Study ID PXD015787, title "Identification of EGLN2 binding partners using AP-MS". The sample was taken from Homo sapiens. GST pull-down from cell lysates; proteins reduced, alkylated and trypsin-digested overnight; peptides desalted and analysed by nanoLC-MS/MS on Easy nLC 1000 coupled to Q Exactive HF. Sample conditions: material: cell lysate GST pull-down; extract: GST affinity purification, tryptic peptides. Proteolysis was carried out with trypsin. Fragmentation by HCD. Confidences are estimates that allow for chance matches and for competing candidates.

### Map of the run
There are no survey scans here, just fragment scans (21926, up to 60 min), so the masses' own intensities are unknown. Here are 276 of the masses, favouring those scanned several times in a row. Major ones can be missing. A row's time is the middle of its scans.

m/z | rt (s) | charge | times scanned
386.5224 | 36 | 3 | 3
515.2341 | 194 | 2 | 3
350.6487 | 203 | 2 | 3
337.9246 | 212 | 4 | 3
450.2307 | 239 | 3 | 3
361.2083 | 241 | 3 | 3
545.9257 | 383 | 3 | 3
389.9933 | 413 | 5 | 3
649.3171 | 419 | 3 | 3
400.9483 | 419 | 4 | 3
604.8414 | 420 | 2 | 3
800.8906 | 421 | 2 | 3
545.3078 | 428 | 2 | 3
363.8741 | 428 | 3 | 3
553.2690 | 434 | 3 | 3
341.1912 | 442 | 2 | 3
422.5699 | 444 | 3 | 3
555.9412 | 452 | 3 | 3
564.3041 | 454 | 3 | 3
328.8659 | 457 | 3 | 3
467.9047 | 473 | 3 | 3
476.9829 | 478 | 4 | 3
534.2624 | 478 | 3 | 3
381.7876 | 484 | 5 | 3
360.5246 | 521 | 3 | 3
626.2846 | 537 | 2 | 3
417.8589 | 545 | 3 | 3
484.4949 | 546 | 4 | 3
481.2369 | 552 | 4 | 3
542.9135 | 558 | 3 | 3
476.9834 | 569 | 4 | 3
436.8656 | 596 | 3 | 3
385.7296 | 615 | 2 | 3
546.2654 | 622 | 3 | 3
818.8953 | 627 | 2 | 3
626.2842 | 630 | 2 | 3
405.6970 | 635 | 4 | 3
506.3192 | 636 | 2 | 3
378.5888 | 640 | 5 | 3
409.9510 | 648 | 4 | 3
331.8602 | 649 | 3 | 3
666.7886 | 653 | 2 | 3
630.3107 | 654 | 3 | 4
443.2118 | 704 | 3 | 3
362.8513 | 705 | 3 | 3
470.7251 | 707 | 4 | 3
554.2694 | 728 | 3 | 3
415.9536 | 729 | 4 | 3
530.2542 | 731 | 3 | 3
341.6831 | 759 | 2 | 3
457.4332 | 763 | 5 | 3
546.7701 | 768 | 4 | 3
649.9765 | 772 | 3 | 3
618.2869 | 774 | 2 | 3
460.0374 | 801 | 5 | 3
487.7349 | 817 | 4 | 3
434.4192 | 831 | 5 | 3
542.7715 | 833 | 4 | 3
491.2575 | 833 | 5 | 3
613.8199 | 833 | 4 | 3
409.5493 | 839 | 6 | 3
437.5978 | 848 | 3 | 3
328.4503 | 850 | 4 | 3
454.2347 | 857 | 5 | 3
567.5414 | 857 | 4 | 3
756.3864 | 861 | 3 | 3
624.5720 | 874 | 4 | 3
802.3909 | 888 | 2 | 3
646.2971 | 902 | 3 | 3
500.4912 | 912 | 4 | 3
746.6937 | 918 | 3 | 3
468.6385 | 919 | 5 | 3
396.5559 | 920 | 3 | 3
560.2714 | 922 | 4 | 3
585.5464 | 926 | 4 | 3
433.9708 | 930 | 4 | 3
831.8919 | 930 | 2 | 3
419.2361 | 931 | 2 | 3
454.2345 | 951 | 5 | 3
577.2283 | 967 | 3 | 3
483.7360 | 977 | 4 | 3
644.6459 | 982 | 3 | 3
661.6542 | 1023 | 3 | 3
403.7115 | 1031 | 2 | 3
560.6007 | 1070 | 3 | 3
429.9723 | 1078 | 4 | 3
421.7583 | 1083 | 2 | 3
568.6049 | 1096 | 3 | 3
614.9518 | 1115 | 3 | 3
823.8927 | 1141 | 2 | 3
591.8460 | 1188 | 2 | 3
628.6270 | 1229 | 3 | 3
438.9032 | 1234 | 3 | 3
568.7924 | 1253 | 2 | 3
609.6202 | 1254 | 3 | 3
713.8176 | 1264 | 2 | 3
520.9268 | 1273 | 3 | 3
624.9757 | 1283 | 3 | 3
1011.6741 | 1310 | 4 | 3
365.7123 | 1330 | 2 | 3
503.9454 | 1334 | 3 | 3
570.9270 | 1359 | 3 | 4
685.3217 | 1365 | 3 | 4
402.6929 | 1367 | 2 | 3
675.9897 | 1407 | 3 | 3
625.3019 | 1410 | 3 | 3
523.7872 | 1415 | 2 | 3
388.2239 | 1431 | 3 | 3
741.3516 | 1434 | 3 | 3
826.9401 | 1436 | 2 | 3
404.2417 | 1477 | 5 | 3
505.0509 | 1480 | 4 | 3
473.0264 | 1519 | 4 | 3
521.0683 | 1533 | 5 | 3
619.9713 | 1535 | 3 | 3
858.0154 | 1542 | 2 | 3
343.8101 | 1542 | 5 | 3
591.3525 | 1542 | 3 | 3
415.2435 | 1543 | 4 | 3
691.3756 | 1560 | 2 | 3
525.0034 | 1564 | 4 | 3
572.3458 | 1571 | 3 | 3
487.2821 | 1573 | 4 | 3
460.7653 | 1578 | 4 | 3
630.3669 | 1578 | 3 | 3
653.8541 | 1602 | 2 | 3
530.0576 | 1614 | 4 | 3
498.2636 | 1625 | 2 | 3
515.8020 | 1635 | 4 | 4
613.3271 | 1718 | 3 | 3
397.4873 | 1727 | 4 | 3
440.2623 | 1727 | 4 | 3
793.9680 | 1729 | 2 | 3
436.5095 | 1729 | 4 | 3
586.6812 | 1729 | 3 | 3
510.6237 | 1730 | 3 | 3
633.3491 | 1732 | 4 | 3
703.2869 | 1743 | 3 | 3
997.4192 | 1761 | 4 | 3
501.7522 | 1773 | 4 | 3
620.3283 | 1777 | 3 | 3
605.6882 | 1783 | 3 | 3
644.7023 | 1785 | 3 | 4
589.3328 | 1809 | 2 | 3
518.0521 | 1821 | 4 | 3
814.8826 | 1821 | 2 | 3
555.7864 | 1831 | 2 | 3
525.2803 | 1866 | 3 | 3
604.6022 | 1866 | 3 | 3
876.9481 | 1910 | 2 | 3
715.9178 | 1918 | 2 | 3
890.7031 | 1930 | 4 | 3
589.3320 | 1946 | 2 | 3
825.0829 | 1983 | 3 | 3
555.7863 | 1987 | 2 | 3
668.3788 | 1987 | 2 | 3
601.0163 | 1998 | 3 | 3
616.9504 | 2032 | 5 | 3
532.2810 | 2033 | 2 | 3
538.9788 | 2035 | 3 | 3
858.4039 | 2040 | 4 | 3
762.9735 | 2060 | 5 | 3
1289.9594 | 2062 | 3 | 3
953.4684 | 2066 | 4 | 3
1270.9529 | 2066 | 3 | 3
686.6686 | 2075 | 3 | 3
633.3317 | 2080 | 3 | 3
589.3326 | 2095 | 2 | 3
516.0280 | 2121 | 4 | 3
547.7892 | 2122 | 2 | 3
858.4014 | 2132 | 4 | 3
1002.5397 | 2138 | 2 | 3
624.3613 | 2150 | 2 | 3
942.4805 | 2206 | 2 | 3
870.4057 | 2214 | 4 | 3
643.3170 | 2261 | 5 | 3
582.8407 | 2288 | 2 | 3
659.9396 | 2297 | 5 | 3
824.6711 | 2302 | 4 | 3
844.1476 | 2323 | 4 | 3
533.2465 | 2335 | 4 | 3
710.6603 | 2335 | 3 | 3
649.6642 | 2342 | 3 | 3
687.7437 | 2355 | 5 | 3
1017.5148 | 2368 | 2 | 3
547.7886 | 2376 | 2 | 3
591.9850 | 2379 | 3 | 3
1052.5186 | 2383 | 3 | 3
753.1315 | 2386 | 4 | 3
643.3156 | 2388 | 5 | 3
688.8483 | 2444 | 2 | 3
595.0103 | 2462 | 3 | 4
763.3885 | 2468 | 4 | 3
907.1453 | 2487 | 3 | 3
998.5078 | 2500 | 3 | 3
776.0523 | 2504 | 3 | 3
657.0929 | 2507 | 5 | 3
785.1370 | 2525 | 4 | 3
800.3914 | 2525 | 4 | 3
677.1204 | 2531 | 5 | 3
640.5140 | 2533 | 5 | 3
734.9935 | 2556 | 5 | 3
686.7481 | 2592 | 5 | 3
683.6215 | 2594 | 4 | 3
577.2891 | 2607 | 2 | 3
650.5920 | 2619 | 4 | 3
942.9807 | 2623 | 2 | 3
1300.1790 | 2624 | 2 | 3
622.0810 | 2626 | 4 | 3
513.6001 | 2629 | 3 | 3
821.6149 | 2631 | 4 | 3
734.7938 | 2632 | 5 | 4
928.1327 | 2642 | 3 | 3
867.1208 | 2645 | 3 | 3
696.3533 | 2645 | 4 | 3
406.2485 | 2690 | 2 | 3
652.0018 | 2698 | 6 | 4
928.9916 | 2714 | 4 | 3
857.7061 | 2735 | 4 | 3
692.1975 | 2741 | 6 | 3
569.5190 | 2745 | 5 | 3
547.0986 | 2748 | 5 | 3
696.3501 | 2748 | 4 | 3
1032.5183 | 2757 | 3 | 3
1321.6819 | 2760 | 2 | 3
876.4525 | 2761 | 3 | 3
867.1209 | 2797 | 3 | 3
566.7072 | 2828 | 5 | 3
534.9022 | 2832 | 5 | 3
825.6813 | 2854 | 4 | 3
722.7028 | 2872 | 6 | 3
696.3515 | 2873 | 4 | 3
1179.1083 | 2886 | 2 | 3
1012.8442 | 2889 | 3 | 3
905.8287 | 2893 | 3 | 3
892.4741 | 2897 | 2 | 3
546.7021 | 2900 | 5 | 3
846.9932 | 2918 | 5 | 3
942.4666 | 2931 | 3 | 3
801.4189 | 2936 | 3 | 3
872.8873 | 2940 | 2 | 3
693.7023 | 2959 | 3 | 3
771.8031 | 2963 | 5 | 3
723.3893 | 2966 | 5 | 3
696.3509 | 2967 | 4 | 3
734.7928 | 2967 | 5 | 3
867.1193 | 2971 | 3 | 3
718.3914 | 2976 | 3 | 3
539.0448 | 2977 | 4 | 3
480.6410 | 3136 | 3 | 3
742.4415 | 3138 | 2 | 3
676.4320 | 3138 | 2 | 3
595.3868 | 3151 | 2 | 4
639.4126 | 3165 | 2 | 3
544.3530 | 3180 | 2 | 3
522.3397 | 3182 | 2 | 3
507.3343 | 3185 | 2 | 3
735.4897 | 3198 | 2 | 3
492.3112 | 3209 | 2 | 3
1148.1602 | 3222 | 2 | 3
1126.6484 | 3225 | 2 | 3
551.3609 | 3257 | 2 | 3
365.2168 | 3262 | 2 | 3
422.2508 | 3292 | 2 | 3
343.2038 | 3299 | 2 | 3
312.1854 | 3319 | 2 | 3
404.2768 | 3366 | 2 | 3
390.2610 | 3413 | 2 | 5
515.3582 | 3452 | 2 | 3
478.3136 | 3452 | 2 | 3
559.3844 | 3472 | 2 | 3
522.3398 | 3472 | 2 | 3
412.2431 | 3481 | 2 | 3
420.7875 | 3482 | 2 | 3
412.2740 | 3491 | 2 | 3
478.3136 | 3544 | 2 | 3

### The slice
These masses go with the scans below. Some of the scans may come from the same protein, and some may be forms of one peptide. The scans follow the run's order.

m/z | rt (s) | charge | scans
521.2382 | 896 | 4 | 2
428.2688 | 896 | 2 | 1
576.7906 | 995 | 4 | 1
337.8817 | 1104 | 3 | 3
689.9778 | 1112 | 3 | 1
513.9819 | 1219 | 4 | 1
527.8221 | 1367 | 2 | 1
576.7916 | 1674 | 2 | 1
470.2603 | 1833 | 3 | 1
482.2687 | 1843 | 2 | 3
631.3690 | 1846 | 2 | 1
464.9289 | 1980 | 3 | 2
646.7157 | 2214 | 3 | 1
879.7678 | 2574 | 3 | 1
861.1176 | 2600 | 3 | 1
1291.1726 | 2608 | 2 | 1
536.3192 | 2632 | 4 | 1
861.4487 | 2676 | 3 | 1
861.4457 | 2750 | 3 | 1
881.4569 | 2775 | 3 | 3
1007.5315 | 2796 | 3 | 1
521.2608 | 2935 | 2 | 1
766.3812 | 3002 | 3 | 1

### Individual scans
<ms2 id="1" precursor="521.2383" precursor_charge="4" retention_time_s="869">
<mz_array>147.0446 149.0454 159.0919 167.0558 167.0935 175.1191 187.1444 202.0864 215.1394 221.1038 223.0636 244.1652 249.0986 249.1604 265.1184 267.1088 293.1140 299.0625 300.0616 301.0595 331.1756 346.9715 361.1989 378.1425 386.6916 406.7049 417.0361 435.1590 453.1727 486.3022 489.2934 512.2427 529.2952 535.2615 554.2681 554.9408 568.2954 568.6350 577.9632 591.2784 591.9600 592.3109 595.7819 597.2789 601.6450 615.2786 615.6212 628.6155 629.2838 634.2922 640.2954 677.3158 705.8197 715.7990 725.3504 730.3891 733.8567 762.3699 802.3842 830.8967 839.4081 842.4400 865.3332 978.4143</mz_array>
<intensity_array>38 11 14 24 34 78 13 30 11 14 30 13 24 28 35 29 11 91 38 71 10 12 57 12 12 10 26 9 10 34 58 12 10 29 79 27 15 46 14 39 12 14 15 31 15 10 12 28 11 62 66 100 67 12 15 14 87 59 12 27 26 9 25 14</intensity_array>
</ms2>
Peak assignments: y1 +R (175.12), y2 +W (361.20), y3 +K (489.29), y5^2+ +GD (331.18), y9^2+ (595.78), y10^2+ +Y (677.32), y11^2+ +L (733.86), y12^2+ +H(+57.02) (830.90), y12^3+ (554.27), y13^3+ +E (597.28), y14^3+ +E (640.30), b2 +YE (293.11), y6-18^2+ (386.69), a2 (265.12), internal-EEH(+57.02) (453.17), imm(W) (159.09)
Putative IDs:
1) YEEH(+57.02)LYERDEGDKWR 0.45
2) (+57.02)-YEEHLYERDEGDKWR 0.15
3) YEE(+57.02)HLYERDEGDKWR 0.10
The peaks do not settle the modification site.
From: Glutathione S-transferase class-mu 26 kDa isozyme (P08515, Schistosoma japonicum), if the peptide is right

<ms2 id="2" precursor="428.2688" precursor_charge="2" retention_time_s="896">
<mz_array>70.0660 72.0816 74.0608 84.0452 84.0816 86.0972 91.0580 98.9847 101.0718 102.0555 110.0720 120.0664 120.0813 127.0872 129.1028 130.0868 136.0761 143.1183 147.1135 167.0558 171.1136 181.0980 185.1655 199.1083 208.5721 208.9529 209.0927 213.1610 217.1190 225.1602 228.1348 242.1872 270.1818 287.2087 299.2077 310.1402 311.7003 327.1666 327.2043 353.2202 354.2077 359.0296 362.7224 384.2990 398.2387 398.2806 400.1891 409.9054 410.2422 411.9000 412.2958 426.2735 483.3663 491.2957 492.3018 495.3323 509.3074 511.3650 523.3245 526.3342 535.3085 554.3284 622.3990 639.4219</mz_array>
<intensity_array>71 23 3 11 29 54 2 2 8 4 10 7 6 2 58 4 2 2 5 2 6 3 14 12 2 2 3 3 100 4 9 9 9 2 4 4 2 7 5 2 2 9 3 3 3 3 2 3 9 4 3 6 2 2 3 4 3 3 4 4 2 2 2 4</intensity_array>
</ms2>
Peak assignments: y1 +T (120.07), y2 +P (217.12), b2 +IK (242.19), b3 +G (299.21), b4 +L (412.30), b5 +V (511.37), b6 +Q (639.42), y1-18 (102.06), y2-18 (199.11), y3-18 (327.17), y7-18^2+ (362.72), b2-17 (225.16), b6-17 (622.40), b6-17^2+ (311.70), a4 (384.30), a5 (483.37), internal-GL-28 (143.12), internal-GL (171.11), internal-LV-28 (185.17), internal-LV (213.16), internal-VQ (228.13), internal-GLV (270.18), internal-GLVQ (398.24), internal-KGLV (398.28), imm(P) (70.07), imm(V) (72.08), imm(T) (74.06), imm(Q-17) (84.05), imm(K-17) (84.08), imm(L/I) (86.10), imm(Q) (101.07)
Putative IDs:
1) IKGLVQPT 0.98
From: Glutathione S-transferase class-mu 26 kDa isozyme (P08515, Schistosoma japonicum)

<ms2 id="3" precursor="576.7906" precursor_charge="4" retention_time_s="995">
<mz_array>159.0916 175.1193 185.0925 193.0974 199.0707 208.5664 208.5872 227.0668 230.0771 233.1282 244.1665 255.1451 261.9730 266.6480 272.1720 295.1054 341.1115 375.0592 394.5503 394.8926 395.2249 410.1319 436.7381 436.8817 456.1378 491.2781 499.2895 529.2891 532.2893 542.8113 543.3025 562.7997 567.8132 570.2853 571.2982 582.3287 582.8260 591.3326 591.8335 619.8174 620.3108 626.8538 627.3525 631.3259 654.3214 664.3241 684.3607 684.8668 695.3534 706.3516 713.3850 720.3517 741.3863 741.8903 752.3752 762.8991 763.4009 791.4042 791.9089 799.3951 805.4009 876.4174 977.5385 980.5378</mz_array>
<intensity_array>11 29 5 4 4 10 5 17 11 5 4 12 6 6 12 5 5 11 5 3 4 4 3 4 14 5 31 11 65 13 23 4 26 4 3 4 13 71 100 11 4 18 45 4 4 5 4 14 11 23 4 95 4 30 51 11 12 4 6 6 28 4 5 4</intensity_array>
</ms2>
Peak assignments: no assignments
Putative IDs: no confident match

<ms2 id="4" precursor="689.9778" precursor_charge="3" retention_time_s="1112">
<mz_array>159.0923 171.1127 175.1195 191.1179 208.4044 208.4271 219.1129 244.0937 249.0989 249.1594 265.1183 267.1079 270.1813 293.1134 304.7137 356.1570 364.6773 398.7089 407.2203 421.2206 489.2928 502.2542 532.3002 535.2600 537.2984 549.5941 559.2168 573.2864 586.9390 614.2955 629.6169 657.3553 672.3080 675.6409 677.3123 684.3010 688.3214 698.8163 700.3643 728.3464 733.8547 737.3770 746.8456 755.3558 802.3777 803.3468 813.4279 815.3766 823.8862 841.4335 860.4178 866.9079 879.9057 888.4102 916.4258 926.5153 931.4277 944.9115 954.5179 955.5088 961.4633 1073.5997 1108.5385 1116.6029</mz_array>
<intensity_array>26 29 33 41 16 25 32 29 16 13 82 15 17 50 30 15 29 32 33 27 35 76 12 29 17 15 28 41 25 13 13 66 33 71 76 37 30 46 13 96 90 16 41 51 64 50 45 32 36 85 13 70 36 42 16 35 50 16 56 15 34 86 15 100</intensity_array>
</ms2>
Peak assignments: y1 +R (175.12), y3 +K(+43.01)W (532.30), y10^2+ (698.82), y11^2+ +L (755.36), y12^2+ +H (823.89), y12^3+ (549.59), y13^2+ +E (888.41), b2 +YE (293.11), b4 +EH (559.22), y6-18 (815.38), y11-17^2+ (746.85), a2 (265.12), prec-17^3+ (684.30), imm(W) (159.09)
Putative IDs:
1) YEEHLYERDEGDK(+43.01)WR 0.35
From: Glutathione S-transferase class-mu 26 kDa isozyme (P08515, Schistosoma japonicum), if the peptide is right

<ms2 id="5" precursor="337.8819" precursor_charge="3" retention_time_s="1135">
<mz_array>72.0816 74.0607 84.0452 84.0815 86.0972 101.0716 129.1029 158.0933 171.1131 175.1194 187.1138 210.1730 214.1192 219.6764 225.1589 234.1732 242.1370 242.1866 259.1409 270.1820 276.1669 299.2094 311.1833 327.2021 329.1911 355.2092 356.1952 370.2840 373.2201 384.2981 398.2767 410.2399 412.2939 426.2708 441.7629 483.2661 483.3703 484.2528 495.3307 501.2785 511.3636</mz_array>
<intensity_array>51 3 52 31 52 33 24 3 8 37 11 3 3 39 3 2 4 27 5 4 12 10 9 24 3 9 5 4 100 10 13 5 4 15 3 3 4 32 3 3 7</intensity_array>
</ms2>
Against scan 2, the neutral mass is about 156.10 Da heavier. The peaks in common include that scan's b2, b3, b4 and b5. Moved by the same mass: that scan's y1 to 276.17 (y2 here), y2 to 373.22 (y3 here).
Peak assignments: y1 +R (175.12), y2 +T (276.17), y3 +P (373.22), y3^2+ (187.11), y4 +Q (501.28), b2 +IK (242.19), b3 +G (299.21), b4 +L (412.29), b5 +V (511.36), y1-17 (158.09), y2-17 (259.14), y3-18 (355.21), y3-17 (356.20), y4-18 (483.27), y4-17 (484.25), y4-18^2+ (242.14), b2-17 (225.16), a4 (384.30), a5 (483.37), internal-GL (171.11), internal-GLV (270.18), internal-KGLV (398.28), imm(V) (72.08), imm(T) (74.06), imm(Q-17) (84.05), imm(K-17) (84.08), imm(L/I) (86.10), imm(Q) (101.07)
Putative IDs:
1) IKGLVQPTR 0.98
From: Glutathione S-transferase class-mu 26 kDa isozyme (P08515, Schistosoma japonicum)

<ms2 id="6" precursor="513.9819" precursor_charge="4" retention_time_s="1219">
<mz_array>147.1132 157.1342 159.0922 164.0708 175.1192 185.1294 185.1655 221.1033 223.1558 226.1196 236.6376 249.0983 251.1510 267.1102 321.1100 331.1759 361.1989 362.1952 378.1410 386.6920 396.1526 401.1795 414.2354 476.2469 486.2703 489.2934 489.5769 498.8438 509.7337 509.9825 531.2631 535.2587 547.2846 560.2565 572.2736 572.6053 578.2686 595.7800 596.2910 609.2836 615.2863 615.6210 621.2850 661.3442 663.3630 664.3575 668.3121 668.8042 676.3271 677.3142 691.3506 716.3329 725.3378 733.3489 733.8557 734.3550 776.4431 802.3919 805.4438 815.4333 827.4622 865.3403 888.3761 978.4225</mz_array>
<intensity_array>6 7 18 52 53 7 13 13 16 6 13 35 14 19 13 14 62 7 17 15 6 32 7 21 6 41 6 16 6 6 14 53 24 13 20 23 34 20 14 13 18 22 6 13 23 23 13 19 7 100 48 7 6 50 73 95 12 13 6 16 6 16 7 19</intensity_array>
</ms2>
Peak assignments: y1 +R (175.12), y2 +W (361.20), y3 +K (489.29), y5 +GD (661.34), y5^2+ (331.18), y8^2+ +RDE (531.26), y9^2+ +E (595.78), y10^2+ +Y (677.31), y11^2+ +L (733.86), y11^3+ (489.58), y12^2+ +H (802.39), y12^3+ (535.26), y13^3+ +E (578.27), y14^3+ +E (621.29), b2 +(+27.99)-YE (321.11), y3-17^2+ (236.64), y6-18^2+ (386.69), y7-17 (888.38), y10-18^2+ (668.31), y10-17^2+ (668.80), y11-17^2+ (725.34), a1 (164.07), prec-17^4+ (509.73), internal-HL-28 (223.16), internal-EH-18 (249.10), internal-HL (251.15), internal-EH (267.11), internal-EEH-18 (378.14), internal-EEH (396.15), internal-ERD (401.18), imm(W) (159.09), prec-17^4+ isotope (509.98), y11^2+ isotope (734.36)
Putative IDs:
1) (+27.99)-YEEHLYERDEGDKWR 0.85
From: Glutathione S-transferase class-mu 26 kDa isozyme (P08515, Schistosoma japonicum)

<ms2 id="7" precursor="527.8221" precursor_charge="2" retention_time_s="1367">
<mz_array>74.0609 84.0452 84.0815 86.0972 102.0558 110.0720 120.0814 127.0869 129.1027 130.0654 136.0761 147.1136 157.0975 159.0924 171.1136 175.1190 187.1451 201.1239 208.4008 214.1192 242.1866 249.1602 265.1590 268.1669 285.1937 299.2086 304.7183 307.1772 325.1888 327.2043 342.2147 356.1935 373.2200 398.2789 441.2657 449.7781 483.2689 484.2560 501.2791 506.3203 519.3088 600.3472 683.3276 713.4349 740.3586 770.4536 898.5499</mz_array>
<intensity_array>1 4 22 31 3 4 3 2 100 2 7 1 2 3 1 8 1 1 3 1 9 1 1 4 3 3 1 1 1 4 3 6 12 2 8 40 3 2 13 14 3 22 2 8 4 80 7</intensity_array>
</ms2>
Against scan 5, this peptide measures about 43.01 Da heavier. Shared peaks include that scan's y1, y3 and y4. Moved by the same mass: scan 5's b2 to 285.19, b3 to 342.21.
Peak assignments: y1 +R (175.12), y3 +PT (373.22), y4 +Q (501.28), y5 +V (600.35), y6 +L (713.43), y7 +G (770.45), y8 +K (898.55), y8^2+ (449.78), b1 +(+43.01)-I (157.10), b2 +K (285.19), b3 +G (342.21), y3-17 (356.19), y4-18 (483.27), y4-17 (484.26), y8-17^2+ (441.27), b2-17 (268.17), b3-17 (325.19), a1 (129.10), prec-17^2+ (519.31), internal-GL (171.11), internal-KGL (299.21), internal-KGLV (398.28), imm(T) (74.06), imm(Q-17) (84.05), imm(K-17) (84.08), imm(L/I) (86.10)
Putative IDs:
1) (+43.01)-IKGLVQPTR 0.90
From: Glutathione S-transferase class-mu 26 kDa isozyme (P08515, Schistosoma japonicum)

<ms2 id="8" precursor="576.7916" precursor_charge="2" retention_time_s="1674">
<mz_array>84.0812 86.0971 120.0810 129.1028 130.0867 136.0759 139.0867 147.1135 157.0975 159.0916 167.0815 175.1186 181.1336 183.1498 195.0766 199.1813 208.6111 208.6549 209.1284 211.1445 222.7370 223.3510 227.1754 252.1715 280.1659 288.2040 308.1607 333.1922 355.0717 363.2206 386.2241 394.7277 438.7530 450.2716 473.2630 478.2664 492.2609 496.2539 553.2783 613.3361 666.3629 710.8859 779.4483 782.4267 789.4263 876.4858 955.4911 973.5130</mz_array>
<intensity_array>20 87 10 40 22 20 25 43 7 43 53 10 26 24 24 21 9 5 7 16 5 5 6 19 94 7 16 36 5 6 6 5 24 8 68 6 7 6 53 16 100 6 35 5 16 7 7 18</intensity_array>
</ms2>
Peak assignments: y1 +K (147.11), y2 +W (333.19), y3 +Y (496.25), y4 +G (553.28), y5 +L (666.36), y6 +I (779.45), y7^2+ +P (438.75), y1-18 (129.10), y1-17 (130.09), y8-18^2+ (473.26), internal-PI-28 (183.15), internal-IL-28 (199.18), internal-PI (211.14), internal-IL (227.18), imm(K-17) (84.08), imm(L/I) (86.10), imm(Y) (136.08), imm(W) (159.09)
Putative IDs:
1) (+42.01)-M(+15.99)SPILGYWK 0.99
From: Glutathione S-transferase class-mu 26 kDa isozyme (P08515, Schistosoma japonicum)

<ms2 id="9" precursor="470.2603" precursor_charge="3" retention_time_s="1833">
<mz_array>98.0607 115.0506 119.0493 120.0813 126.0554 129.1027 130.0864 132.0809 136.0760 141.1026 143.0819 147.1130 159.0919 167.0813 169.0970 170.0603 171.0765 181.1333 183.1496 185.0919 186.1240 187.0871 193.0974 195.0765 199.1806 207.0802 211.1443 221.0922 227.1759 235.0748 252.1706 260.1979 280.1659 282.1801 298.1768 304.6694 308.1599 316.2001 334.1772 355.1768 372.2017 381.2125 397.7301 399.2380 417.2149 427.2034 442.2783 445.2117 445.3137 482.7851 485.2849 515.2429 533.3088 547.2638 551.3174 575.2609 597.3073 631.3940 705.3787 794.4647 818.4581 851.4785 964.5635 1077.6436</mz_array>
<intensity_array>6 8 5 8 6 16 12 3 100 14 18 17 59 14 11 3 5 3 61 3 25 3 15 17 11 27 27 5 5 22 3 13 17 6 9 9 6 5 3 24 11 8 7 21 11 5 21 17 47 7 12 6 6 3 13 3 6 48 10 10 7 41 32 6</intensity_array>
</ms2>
Peak assignments: y1 +K (147.11), y2 +I (260.20), y3 +K(+57.02) (445.31), y4 +W (631.39), y4^2+ (316.20), y5^2+ +Y (397.73), y6 +G (851.48), y7 +L (964.56), y7^2+ (482.79), y8 +I (1077.64), b2 +M(+15.99)S (235.07), b4 +PI (445.21), y1-18 (129.10), y1-17 (130.09), b2-64 (171.08), b4-64 (381.21), b4-18 (427.20), b6-64 (551.32), b6-18 (597.31), a2 (207.08), a4 (417.21), internal-SP-18 (167.08), internal-PI-28 (183.15), internal-SP (185.09), internal-GY-28 (193.10), internal-IL-28 (199.18), internal-PI (211.14), internal-GY (221.09), internal-IL (227.18), internal-SPI-18 (280.17), internal-SPI (298.18), internal-LGY (334.18), internal-WK(+57.02) (372.20), internal-WK(+57.02)I (485.28), imm(Y) (136.08), imm(W) (159.09)
Putative IDs:
1) M(+15.99)SPILGYWK(+57.02)IK 0.90
From: Glutathione S-transferase class-mu 26 kDa isozyme (P08515, Schistosoma japonicum)

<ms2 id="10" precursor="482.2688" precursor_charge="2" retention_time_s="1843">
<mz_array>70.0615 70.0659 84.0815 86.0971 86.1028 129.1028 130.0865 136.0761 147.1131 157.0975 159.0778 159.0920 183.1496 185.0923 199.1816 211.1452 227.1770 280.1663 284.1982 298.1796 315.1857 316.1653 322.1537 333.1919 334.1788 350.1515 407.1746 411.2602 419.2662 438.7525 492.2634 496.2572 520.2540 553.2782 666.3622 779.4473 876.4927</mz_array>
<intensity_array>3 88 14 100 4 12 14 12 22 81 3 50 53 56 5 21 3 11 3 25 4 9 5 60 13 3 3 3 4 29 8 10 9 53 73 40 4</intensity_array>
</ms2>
Relative to scan 8, this peptide measures about 189.05 Da lighter. Recurring here: that scan's y1, y2, y3, y4, y5, y6 and y7^2+.
Peak assignments: y1 +K (147.11), y2 +W (333.19), y3 +Y (496.26), y4 +G (553.28), y5 +L (666.36), y6 +I (779.45), y7 +P (876.49), y7^2+ (438.75), b2 +SP (185.09), b3 +I (298.18), b4 +L (411.26), y1-18 (129.10), y1-17 (130.09), y2-17 (316.17), b3-18 (280.17), a2 (157.10), internal-PI-28 (183.15), internal-IL-28 (199.18), internal-PI (211.15), internal-IL (227.18), internal-ILG (284.20), internal-YW-28 (322.15), internal-LGY (334.18), internal-YW (350.15), internal-GYW (407.17), internal-LGYW (520.25), imm(P) (70.07), imm(K-17) (84.08), imm(L/I) (86.10), imm(Y) (136.08), imm(W) (159.09)
Putative IDs:
1) SPILGYWK 0.99
From: Glutathione S-transferase class-mu 26 kDa isozyme (P08515, Schistosoma japonicum)

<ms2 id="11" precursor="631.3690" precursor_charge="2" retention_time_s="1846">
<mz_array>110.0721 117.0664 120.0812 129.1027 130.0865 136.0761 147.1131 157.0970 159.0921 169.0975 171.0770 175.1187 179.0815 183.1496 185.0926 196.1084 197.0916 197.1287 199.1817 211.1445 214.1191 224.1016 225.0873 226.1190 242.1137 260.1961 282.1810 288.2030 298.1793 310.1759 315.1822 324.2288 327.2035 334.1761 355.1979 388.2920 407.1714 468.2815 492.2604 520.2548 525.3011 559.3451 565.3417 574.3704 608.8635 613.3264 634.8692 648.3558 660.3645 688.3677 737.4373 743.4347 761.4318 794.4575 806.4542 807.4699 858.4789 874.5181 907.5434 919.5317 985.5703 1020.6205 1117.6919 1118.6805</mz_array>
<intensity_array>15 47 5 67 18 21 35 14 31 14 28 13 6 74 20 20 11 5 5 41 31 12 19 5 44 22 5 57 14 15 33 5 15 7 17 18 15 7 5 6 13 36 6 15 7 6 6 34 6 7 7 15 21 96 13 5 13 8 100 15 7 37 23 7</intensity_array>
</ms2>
Peak assignments: y1 +K (147.11), y2 +I (260.20), y3 +K (388.29), y4 +W (574.37), y5 +Y (737.44), y6 +G (794.46), y7 +L (907.54), y8 +I (1020.62), y9 +P (1117.69), y9^2+ (559.35), b2 +(+57.02)-SP (242.11), b3 +I (355.20), b4 +L (468.28), b5 +G (525.30), b6 +Y (688.37), y1-18 (129.10), y1-17 (130.09), b2-18 (224.10), a1 (117.07), a2 (214.12), a3 (327.20), internal-PI-28 (183.15), internal-PI (211.14), internal-WK (315.18), internal-PIL (324.23), internal-LGY (334.18), internal-GYW (407.17), internal-LGYW (520.25), imm(Y) (136.08), imm(W) (159.09)
Putative IDs:
1) (+57.02)-SPILGYWKIK 0.85
From: Glutathione S-transferase class-mu 26 kDa isozyme (P08515, Schistosoma japonicum)

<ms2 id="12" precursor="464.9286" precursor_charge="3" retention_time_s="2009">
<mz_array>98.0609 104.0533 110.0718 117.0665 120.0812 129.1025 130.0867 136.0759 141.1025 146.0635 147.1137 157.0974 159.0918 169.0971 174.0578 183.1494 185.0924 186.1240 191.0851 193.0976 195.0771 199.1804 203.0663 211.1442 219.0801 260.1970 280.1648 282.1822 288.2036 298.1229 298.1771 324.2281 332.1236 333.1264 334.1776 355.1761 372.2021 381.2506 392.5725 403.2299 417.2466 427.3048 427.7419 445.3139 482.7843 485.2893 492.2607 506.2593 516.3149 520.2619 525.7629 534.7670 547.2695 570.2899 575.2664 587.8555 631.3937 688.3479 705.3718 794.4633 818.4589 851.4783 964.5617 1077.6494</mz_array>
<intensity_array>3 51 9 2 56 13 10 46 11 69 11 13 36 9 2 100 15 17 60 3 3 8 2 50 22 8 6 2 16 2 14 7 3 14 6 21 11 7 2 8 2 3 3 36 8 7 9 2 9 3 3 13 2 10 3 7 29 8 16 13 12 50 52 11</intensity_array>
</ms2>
Compared with scan 9, the neutral mass is about 16.00 Da lighter. Recurring here: that scan's y1, y2, y3, y4, y6, y7, y7^2+ and y8. Shifted by that mass: scan 9's b2 to 219.08.
Peak assignments: y1 +K (147.11), y2 +I (260.20), y3 +K(+57.02) (445.31), y4 +W (631.39), y5 +Y (794.46), y6 +G (851.48), y7 +L (964.56), y7^2+ (482.78), y8 +I (1077.65), y9^2+ +P (587.86), b2 +MS (219.08), y1-18 (129.10), y1-17 (130.09), y3-18 (427.30), b3-18 (298.12), a2 (191.09), internal-SP-28 (157.10), internal-PI-28 (183.15), internal-SP (185.09), internal-PI (211.14), internal-SPI-18 (280.16), internal-SPI (298.18), internal-PIL (324.23), internal-LGY (334.18), internal-WK(+57.02) (372.20), internal-PILG (381.25), internal-WK(+57.02)I (485.29), imm(M) (104.05), imm(Y) (136.08), imm(W) (159.09)
Putative IDs:
1) MSPILGYWK(+57.02)IK 0.90
From: Glutathione S-transferase class-mu 26 kDa isozyme (P08515, Schistosoma japonicum)

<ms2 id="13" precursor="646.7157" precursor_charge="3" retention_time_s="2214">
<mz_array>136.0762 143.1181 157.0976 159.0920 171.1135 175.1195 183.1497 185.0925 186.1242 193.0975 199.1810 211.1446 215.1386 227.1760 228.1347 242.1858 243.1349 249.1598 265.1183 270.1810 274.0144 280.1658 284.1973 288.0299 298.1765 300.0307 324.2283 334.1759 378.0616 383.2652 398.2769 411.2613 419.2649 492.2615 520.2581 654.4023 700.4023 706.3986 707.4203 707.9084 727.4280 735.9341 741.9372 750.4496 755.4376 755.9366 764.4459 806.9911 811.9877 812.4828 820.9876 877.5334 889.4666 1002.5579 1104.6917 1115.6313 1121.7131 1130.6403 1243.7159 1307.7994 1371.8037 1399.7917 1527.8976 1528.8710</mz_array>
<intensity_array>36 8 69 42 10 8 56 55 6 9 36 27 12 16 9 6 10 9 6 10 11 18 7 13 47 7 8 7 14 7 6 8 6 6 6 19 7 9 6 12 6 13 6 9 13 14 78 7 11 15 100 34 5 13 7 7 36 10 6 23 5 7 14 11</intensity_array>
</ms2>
Compared with scan 10, this peptide measures about 974.60 Da heavier. The peaks in common include that scan's b2, b3 and b4. Moved by the same mass: scan 10's y1 to 1121.71 (y10 here), y2 to 1307.80 (y11 here).
Peak assignments: y1 +R (175.12), y10 (1121.71), y11 +W (1307.80), y11^2+ (654.40), y12^2+ +Y (735.93), y13^2+ +G (764.45), y14^2+ +L (820.99), y15^2+ +I (877.53), b2 +SP (185.09), b3 +I (298.18), b4 +L (411.26), b11 (1243.72), y10-17 (1104.69), y12-17^2+ (727.43), y13-18^2+ (755.44), y13-17^2+ (755.94), y14-18^2+ (811.99), b3-18 (280.17), a2 (157.10), a3 (270.18), a4 (383.27), internal-LG-28 (143.12), internal-LG (171.11), internal-PI-28 (183.15), internal-KG (186.12), internal-IL-28 (199.18), internal-PI (211.14), internal-IL (227.18), internal-VQ (228.13), internal-KI (242.19), internal-ILG (284.20), internal-PIL (324.23), internal-LGY (334.18), internal-KGLV (398.28), internal-LGYW (520.26), imm(Y) (136.08), imm(W) (159.09), y14-18^2+ isotope (812.48)
Putative IDs:
1) SPILGYWKIKGLVQPT(-18.01)R 0.80
From: Glutathione S-transferase class-mu 26 kDa isozyme (P08515, Schistosoma japonicum), if the peptide is right

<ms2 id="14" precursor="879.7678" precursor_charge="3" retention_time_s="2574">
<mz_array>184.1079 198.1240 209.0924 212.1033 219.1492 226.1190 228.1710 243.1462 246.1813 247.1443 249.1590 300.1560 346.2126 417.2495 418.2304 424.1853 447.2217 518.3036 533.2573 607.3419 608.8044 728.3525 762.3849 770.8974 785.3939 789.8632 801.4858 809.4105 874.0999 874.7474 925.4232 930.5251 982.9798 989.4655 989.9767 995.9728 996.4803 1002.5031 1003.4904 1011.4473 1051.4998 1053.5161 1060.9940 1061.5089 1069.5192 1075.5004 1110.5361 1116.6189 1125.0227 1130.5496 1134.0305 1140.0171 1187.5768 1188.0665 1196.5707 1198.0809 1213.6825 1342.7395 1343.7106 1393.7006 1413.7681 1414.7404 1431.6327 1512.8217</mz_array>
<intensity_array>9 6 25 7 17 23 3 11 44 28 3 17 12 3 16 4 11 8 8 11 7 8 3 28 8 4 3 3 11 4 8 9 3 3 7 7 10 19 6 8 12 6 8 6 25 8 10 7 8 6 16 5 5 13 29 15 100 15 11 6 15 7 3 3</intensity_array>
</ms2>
Peak assignments: y2 +VK (246.18), y4 +GD (418.23), y5 +D (533.26), y7 +YI (809.41), y9 +PY (1069.52), y12 +PNL (1393.70), y13^2+ +F (770.90), y17^2+ (995.97), y19^2+ +FE (1134.03), y20^2+ +K (1198.08), b2 +NK (243.15), b4 +KF (518.30), b12^2+ (728.35), b16^2+ (996.48), b18^2+ +ID (1110.54), b20^2+ +GD (1196.57), y2-18 (228.17), y9-18 (1051.50), y13-17^2+ (762.38), y19-18^2+ (1125.02), b2-17 (226.12), b19-17^2+ (1130.55), b20-18^2+ (1187.58), b20-17^2+ (1188.07), prec-17^3+ (874.10), internal-PN-28 (184.11), internal-PN (212.10), internal-ELG (300.16), internal-PYY (424.19), internal-FELG (447.22)
Putative IDs:
1) NKKFELGLEFPNLPYYIDGDVK plus a calcium ion in place of two protons (+37.947 Da), site not determined 0.90
From: Glutathione S-transferase class-mu 26 kDa isozyme (P08515, Schistosoma japonicum)

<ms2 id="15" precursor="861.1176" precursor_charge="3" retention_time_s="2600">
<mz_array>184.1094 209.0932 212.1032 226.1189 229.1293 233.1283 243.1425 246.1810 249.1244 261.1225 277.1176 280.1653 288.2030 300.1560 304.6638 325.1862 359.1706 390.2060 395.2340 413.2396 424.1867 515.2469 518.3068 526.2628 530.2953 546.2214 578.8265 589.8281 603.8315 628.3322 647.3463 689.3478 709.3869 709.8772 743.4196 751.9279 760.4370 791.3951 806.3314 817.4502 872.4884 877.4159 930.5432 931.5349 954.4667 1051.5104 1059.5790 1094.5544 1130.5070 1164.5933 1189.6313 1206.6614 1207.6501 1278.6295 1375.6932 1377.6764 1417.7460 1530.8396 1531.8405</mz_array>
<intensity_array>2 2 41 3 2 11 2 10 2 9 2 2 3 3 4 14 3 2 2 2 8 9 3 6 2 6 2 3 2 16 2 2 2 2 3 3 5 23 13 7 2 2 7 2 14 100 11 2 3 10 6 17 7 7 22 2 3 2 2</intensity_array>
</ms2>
Peak assignments: y2 +VK (246.18), y5 +DGD(-18.01) (515.25), y6 +I (628.33), y7 +Y (791.40), y8 +Y (954.47), y9 +P (1051.51), y9^2+ (526.26), y10 +L (1164.59), y11 +N (1278.63), y12 +P (1375.69), b2 +NK (243.14), b4 +KF (518.31), b5 +E (647.35), b6 +L (760.44), b7 +G (817.45), b8 +L (930.54), b9 +E (1059.58), b9^2+ (530.30), b10 +F (1206.66), b10^2+ (603.83), b12 +PN (1417.75), b12^2+ (709.39), b13 +L (1530.84), y3-18 (325.19), y5-18^2+ (249.12), b2-17 (226.12), b6-17 (743.42), b10-17 (1189.63), internal-PN-28 (184.11), internal-PN (212.10), internal-PY-28 (233.13), internal-PY (261.12), internal-FE (277.12), internal-ELG (300.16), internal-FPN (359.17), internal-FEL (390.21), internal-ELGL (413.24), internal-PYY (424.19), b13 isotope (1531.84)
Putative IDs:
1) NKKFELGLEFPNLPYYIDGD(-18.01)VK 0.45
2) NKKFELGLEFPNLPYYID(-18.01)GDVK 0.45
The peaks do not settle the modification site.
From: Glutathione S-transferase class-mu 26 kDa isozyme (P08515, Schistosoma japonicum)

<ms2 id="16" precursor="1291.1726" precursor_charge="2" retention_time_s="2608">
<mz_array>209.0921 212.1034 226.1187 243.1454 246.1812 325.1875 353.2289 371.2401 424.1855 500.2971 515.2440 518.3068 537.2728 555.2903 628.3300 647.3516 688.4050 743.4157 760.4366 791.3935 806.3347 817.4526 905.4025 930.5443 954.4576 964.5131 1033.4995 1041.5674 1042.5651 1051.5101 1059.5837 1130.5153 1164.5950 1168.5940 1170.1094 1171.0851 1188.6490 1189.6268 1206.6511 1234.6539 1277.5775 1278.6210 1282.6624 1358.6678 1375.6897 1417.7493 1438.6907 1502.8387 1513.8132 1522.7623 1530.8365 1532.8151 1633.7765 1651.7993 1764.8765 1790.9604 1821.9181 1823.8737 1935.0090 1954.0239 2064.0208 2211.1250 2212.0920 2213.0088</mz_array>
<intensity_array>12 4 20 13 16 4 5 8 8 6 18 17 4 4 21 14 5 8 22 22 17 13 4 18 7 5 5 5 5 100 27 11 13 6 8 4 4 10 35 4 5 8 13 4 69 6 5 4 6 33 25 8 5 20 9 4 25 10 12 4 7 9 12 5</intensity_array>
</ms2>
Relative to scan 14, this peptide measures about 55.95 Da lighter. Shared peaks include scan 14's b2, b4 and y2. Shifted by that mass, divided by the ion's charge: scan 14's b20^2+ to 1168.59, y20^2+ to 1170.11.
Peak assignments: y2 +VK (246.18), y5 +DGD(-18.01) (515.24), y6 +I (628.33), y7 +Y (791.39), y8 +Y (954.46), y9 +P (1051.51), y10 +L (1164.60), y11 +N (1278.62), y12 +P (1375.69), y13 +F (1522.76), y14 +E (1651.80), y15 +L (1764.88), y16 +G (1821.92), y17 +L (1935.01), y18 +E (2064.02), y19 +F (2211.13), y20^2+ +K (1170.11), b2 +NK (243.15), b3 +K (371.24), b4 +F (518.31), b5 +E (647.35), b6 +L (760.44), b7 +G (817.45), b8 +L (930.54), b9 +E (1059.58), b10 +F (1206.65), b12 +PN (1417.75), b13 +L (1530.84), b15 +PY (1790.96), b16 +Y (1954.02), b20^2+ (1168.59), y3-18 (325.19), y9-18 (1033.50), y12-17 (1358.67), y14-18 (1633.78), b2-17 (226.12), b3-18 (353.23), b4-18 (500.30), b6-17 (743.42), b9-18 (1041.57), b9-17 (1042.57), b10-18 (1188.65), b10-17 (1189.63), b13-17 (1513.81), a13 (1502.84), prec-17^2+ (1282.66), internal-PN (212.10), internal-PYY (424.19), internal-LPYY (537.27)
Putative IDs:
1) NKKFELGLEFPNLPYYIDGD(-18.01)VK 0.50
2) NKKFELGLEFPNLPYYID(-18.01)GDVK 0.35
The peaks do not settle the modification site.
From: Glutathione S-transferase class-mu 26 kDa isozyme (P08515, Schistosoma japonicum)

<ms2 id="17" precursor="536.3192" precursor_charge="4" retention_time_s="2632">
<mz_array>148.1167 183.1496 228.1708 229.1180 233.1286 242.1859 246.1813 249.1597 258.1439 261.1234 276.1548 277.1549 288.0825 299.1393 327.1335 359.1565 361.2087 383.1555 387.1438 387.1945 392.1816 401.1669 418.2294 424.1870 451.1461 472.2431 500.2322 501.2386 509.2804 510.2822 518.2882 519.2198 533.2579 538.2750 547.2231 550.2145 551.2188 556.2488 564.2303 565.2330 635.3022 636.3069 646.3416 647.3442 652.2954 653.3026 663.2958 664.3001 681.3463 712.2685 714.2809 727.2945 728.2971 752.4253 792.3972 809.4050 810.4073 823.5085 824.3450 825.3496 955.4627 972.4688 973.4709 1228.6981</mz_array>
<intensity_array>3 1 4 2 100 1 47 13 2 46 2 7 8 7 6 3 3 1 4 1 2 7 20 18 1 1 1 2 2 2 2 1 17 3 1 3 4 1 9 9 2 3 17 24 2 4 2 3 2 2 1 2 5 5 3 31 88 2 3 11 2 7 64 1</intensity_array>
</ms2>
Peak assignments: y2 +EK (276.15), y4 +LE (518.29), y5 +Y (681.35), y12^2+ (752.43), b2 +IK (242.19), y2-18 (258.14), y3-18 (387.19)
Putative IDs:
1) IKGLVQPTRLLLEYLEEK 0.90
From: Glutathione S-transferase class-mu 26 kDa isozyme (P08515, Schistosoma japonicum)

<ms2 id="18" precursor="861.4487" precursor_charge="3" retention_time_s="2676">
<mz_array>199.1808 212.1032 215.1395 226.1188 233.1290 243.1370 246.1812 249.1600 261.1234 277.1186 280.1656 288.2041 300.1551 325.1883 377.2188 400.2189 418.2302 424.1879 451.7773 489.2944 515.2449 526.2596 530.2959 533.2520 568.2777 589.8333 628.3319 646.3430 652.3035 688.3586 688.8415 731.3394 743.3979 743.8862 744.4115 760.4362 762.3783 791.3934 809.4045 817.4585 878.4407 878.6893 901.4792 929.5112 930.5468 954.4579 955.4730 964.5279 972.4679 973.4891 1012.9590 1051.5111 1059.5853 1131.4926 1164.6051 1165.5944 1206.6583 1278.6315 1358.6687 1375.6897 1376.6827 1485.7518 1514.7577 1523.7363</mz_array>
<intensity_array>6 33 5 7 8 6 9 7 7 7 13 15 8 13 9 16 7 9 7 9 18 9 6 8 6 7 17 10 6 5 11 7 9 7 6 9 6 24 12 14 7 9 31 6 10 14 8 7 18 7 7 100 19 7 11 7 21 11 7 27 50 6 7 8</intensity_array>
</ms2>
Relative to scan 14, the neutral mass is about 54.96 Da lighter. The peaks in common include that scan's y2, y4, y5 and y7.
Peak assignments: y2 +VK (246.18), y4 +GD (418.23), y5 +D (533.25), y6 +I (646.34), y7 +Y (809.40), y8 +Y (972.47), y12 (1376.68), y12^2+ (688.84), y13 +F (1523.74), y13^2+ (762.38), b6 (760.44), b7 +G (817.46), b8 +L (930.55), b9 +E (1059.59), b9^2+ (530.30), b10 +F (1206.66), y4-18 (400.22), y5-18 (515.24), y6-18 (628.33), y7-18 (791.39), y8-18 (954.46), y9-18 (1051.51), y9-18^2+ (526.26), y10-18 (1164.61), y12-18 (1358.67), b2-17 (226.12), internal-PY-28 (233.13), internal-PY (261.12), internal-FE (277.12), internal-ELG (300.16), internal-PYY (424.19), internal-PN(-17.03)LPY (568.28), internal-PYYID (652.30), internal-PN(-17.03)LPYY (731.34)
Putative IDs:
1) NKKFELGLEFPN(-17.03)LPYYIDGDVK 0.70
From: Glutathione S-transferase class-mu 26 kDa isozyme (P08515, Schistosoma japonicum), if the peptide is right

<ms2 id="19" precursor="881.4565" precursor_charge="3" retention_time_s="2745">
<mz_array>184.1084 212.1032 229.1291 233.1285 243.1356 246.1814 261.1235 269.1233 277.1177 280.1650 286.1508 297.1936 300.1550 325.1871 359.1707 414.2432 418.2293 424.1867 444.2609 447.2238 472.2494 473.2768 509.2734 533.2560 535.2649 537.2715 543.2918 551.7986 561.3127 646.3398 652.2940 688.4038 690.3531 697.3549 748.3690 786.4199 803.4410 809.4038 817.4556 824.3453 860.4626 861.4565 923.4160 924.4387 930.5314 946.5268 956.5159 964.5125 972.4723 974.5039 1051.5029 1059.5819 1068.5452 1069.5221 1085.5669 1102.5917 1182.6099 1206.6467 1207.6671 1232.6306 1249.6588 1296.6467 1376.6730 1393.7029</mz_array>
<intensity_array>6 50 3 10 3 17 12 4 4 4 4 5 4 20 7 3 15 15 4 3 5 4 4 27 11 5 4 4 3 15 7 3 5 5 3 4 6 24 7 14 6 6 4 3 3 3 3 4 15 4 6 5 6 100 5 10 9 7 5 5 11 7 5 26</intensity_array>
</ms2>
Relative to scan 14, this peptide measures about 5.07 Da heavier. The peaks in common include that scan's y2, y4, y5, y7, y9 and y12.
Peak assignments: y2 +VK (246.18), y4 +GD (418.23), y5 +D (533.26), y6 +I (646.34), y7 +Y (809.40), y8 +Y (972.47), y9 +P (1069.52), y9^2+ (535.26), y10 +L (1182.61), y11 +N (1296.65), y12 +P (1393.70), y12^2+ (697.35), b2 +NK(+43.01) (286.15), b3 +K (414.24), b4 +F (561.31), b5 +E (690.35), b6 +L (803.44), b7 +G (860.46), b9 +LE (1102.59), b9^2+ (551.80), b10 +F (1249.66), y9-18 (1051.50), y12-17 (1376.67), b2-17 (269.12), b6-17 (786.42), b8-17 (956.52), b9-17 (1085.57), b10-17 (1232.63), internal-PN-28 (184.11), internal-PN (212.10), internal-PY-28 (233.13), internal-EL (243.14), internal-PY (261.12), internal-FE (277.12), internal-ELG (300.16), internal-PNL (325.19), internal-FPN (359.17), internal-PYY (424.19), internal-FELG (447.22), internal-LPYY (537.27), internal-PYYID (652.29), internal-PNLPYY (748.37)
Putative IDs:
1) NK(+43.01)KFELGLEFPNLPYYIDGDVK 0.80
2) (+43.01)-NKKFELGLEFPNLPYYIDGDVK 0.05
The peaks do not settle the modification site.
From: Glutathione S-transferase class-mu 26 kDa isozyme (P08515, Schistosoma japonicum)

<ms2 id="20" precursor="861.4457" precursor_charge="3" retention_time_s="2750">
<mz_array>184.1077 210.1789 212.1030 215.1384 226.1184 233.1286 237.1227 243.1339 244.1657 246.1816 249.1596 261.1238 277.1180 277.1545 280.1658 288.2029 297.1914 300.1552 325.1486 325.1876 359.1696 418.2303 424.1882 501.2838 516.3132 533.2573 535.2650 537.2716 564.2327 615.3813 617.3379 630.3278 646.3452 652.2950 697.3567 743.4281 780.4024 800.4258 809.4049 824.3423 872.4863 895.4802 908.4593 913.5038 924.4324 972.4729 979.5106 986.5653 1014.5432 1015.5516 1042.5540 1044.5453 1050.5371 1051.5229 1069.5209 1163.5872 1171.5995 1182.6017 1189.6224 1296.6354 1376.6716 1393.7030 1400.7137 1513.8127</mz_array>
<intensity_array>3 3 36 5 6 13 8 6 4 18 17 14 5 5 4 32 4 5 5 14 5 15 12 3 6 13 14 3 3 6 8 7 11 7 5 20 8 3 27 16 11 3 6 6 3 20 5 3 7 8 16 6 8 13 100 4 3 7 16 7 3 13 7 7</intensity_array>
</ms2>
Compared with scan 14, this peptide measures about 54.97 Da lighter. The peaks in common include scan 14's y2, y4, y5, y7, y9 and y12.
Peak assignments: y2 +VK (246.18), y4 +GD (418.23), y5 +D (533.26), y6 +I (646.35), y7 +Y (809.40), y8 +Y (972.47), y9 +P (1069.52), y9^2+ (535.27), y10 +L (1182.60), y11 +N (1296.64), y12 +P (1393.70), y12^2+ (697.36), b2 +N(-17.03)K (226.12), b4 +KF (501.28), b5 +E (630.33), b7 +LG (800.43), b8 +L (913.50), b9 +E (1042.55), b10 +F (1189.62), b12 +PN (1400.71), b13 +L (1513.81), y9-18 (1051.52), y12-17 (1376.67), b10-18 (1171.60), internal-PN-28 (184.11), internal-PN (212.10), internal-EL-28 (215.14), internal-PY-28 (233.13), internal-EL (243.13), internal-YI-28 (249.16), internal-PY (261.12), internal-FE (277.12), internal-YI (277.15), internal-ELG (300.16), internal-PNL (325.19), internal-FPN (359.17), internal-PYY (424.19), internal-LPYY (537.27), internal-PYYID (652.30)
Putative IDs:
1) N(-17.03)KKFELGLEFPNLPYYIDGDVK 0.50
From: Glutathione S-transferase class-mu 26 kDa isozyme (P08515, Schistosoma japonicum), if the peptide is right

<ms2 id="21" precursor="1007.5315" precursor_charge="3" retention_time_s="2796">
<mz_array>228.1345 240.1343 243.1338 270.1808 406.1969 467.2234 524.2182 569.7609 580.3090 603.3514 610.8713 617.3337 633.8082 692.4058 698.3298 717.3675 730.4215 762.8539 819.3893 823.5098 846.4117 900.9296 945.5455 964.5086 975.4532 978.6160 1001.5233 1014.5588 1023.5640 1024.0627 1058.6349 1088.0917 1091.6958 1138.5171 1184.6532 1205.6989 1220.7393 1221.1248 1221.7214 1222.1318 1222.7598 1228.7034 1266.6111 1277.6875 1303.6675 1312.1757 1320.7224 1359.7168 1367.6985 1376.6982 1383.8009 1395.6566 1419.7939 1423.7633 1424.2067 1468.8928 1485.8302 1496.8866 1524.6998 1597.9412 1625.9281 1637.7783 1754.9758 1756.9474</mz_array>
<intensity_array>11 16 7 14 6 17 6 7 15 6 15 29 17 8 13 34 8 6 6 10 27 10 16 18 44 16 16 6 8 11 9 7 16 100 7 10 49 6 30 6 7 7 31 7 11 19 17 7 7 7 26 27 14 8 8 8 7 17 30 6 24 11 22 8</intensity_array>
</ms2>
Peak assignments: y3 +YER (467.22), y4 +L (580.31), y5 +H (717.37), y6 +E (846.41), y7 +E (975.45), y8 +Y (1138.52), y8^2+ (569.76), y9 +K (1266.61), y9^2+ (633.81), y10 +E (1395.66), y10^2+ (698.33), y11 +E (1524.70), y11^2+ (762.85), y12 +L (1637.78), y12^2+ (819.39), y13^2+ +Y (900.93), y20^2+ (1312.18), b3 +GLV (270.18), b9 (978.62), b10 +L (1091.70), b11 +E (1220.74), b11^2+ (610.87), b12 +Y (1383.80), b12^2+ (692.41), b13 +L (1496.89), b14 +E (1625.93), b15 +E (1754.98), b17^2+ +KY (1023.56), b18^2+ +E (1088.09), b21^2+ +EHL (1277.69), y20-17^2+ (1303.67), y21-17^2+ (1367.70), b17-18^2+ (1014.56), a13 (1468.89), a14 (1597.94), prec-18^3+ (1001.52), internal-VQ (228.13), internal-LE (243.13), internal-LEY (406.20), b17^2+ isotope (1024.06)
Putative IDs:
1) GLVQPTRLLLEYLEEKYEEHLYER 0.99
From: Glutathione S-transferase class-mu 26 kDa isozyme (P08515, Schistosoma japonicum)

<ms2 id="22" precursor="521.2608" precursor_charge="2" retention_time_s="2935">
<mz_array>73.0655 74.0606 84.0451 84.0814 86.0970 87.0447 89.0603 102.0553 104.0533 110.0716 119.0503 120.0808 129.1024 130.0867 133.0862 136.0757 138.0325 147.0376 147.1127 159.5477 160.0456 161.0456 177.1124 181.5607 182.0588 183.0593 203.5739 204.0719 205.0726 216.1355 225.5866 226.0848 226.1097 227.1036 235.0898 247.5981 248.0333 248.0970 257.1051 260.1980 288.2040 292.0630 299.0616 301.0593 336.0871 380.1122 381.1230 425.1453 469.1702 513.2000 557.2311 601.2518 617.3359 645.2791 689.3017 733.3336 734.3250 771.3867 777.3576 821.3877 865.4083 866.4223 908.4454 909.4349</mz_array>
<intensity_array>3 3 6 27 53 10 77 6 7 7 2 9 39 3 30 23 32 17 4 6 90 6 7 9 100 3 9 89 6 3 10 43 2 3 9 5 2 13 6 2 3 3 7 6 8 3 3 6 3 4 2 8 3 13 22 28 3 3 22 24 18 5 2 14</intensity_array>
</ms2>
Peak assignments: no assignments
Putative IDs: unknown

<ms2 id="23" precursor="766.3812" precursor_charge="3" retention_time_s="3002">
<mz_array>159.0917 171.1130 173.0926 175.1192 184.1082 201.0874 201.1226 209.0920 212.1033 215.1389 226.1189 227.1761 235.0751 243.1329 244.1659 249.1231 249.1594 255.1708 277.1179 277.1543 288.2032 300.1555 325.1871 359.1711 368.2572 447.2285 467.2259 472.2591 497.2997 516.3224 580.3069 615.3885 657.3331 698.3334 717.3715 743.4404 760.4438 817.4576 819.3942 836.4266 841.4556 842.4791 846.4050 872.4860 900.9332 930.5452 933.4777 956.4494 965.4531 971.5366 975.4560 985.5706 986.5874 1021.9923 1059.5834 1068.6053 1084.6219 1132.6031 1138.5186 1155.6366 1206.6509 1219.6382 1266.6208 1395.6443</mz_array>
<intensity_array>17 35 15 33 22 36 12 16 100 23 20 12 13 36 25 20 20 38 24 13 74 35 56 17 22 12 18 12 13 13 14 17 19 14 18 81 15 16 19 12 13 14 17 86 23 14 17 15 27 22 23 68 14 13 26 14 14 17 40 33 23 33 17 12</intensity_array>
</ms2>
Against scan 21, this peptide measures about 723.45 Da lighter. Shared peaks include that scan's y6, y7, y8, y9, y10, y10^2+, y12^2+ and y13^2+. Moved by the same mass: that scan's b9 to 255.17 (b2 here), b11 to 497.30 (b4 here).
Peak assignments: y1 +R (175.12), y3 +YE (467.23), y4 +L (580.31), y5 +H (717.37), y6 +E (846.41), y7 +E (975.46), y8 +Y (1138.52), y9 +K (1266.62), y10 +E (1395.64), y10^2+ (698.33), y12^2+ +LE (819.39), y13^2+ +Y (900.93), y14^2+ +E (965.45), y15^2+ +L (1021.99), b2 +(+27.99)-LL (255.17), b3 +L (368.26), b4 +E (497.30), y14-18^2+ (956.45), a2 (227.18)
Putative IDs:
1) (+27.99)-LLLEYLEEKYEEHLYER 0.85
From: Glutathione S-transferase class-mu 26 kDa isozyme (P08515, Schistosoma japonicum)

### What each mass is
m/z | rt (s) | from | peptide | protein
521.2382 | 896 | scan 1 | YEEH(+57.02)LYERDEGDKWR (only a guess) | Glutathione S-transferase class-mu 26 kDa isozyme (P08515), if the peptide is right
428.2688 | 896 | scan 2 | IKGLVQPT | Glutathione S-transferase class-mu 26 kDa isozyme (P08515)
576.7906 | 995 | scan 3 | unlabelled | -
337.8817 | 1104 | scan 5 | IKGLVQPTR | Glutathione S-transferase class-mu 26 kDa isozyme (P08515)
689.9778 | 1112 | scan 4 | YEEHLYERDEGDK(+43.01)WR (only a guess) | Glutathione S-transferase class-mu 26 kDa isozyme (P08515), if the peptide is right
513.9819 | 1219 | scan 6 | (+27.99)-YEEHLYERDEGDKWR | Glutathione S-transferase class-mu 26 kDa isozyme (P08515)
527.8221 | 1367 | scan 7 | (+43.01)-IKGLVQPTR | Glutathione S-transferase class-mu 26 kDa isozyme (P08515)
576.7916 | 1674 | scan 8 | (+42.01)-M(+15.99)SPILGYWK | Glutathione S-transferase class-mu 26 kDa isozyme (P08515)
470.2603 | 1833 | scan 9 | M(+15.99)SPILGYWK(+57.02)IK | Glutathione S-transferase class-mu 26 kDa isozyme (P08515)
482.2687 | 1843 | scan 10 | SPILGYWK | Glutathione S-transferase class-mu 26 kDa isozyme (P08515)
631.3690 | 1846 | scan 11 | (+57.02)-SPILGYWKIK | Glutathione S-transferase class-mu 26 kDa isozyme (P08515)
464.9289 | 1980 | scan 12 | MSPILGYWK(+57.02)IK | Glutathione S-transferase class-mu 26 kDa isozyme (P08515)
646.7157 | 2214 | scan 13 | SPILGYWKIKGLVQPT(-18.01)R (uncertain) | Glutathione S-transferase class-mu 26 kDa isozyme (P08515), if the peptide is right
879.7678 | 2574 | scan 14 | NKKFELGLEFPNLPYYIDGDVK with a calcium ion in place of two protons (+37.947 Da) (unlocalised) | Glutathione S-transferase class-mu 26 kDa isozyme (P08515)
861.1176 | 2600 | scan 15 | NKKFELGLEFPNLPYYIDGD(-18.01)VK (site uncertain) | Glutathione S-transferase class-mu 26 kDa isozyme (P08515)
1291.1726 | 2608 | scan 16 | NKKFELGLEFPNLPYYIDGD(-18.01)VK (site uncertain) | Glutathione S-transferase class-mu 26 kDa isozyme (P08515)
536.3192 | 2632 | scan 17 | IKGLVQPTRLLLEYLEEK | Glutathione S-transferase class-mu 26 kDa isozyme (P08515)
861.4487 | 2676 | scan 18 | NKKFELGLEFPN(-17.03)LPYYIDGDVK (uncertain) | Glutathione S-transferase class-mu 26 kDa isozyme (P08515), if the peptide is right
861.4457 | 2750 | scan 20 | N(-17.03)KKFELGLEFPNLPYYIDGDVK (uncertain) | Glutathione S-transferase class-mu 26 kDa isozyme (P08515), if the peptide is right
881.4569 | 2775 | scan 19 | NK(+43.01)KFELGLEFPNLPYYIDGDVK (site uncertain) | Glutathione S-transferase class-mu 26 kDa isozyme (P08515)
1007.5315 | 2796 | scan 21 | GLVQPTRLLLEYLEEKYEEHLYER | Glutathione S-transferase class-mu 26 kDa isozyme (P08515)
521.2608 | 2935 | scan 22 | unlabelled | -
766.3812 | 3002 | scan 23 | (+27.99)-LLLEYLEEKYEEHLYER | Glutathione S-transferase class-mu 26 kDa isozyme (P08515)

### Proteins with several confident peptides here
- Scans 2, 5, 6, 7, 8, 9, 10, 11, 12, 14, 15, 16, 17, 19, 21 and 23: 11 peptides of Glutathione S-transferase class-mu 26 kDa isozyme (P08515, Schistosoma japonicum). These scans cover residues 1-64 of its 218 residues. Scans 1, 4, 13, 18 and 20 may belong here too.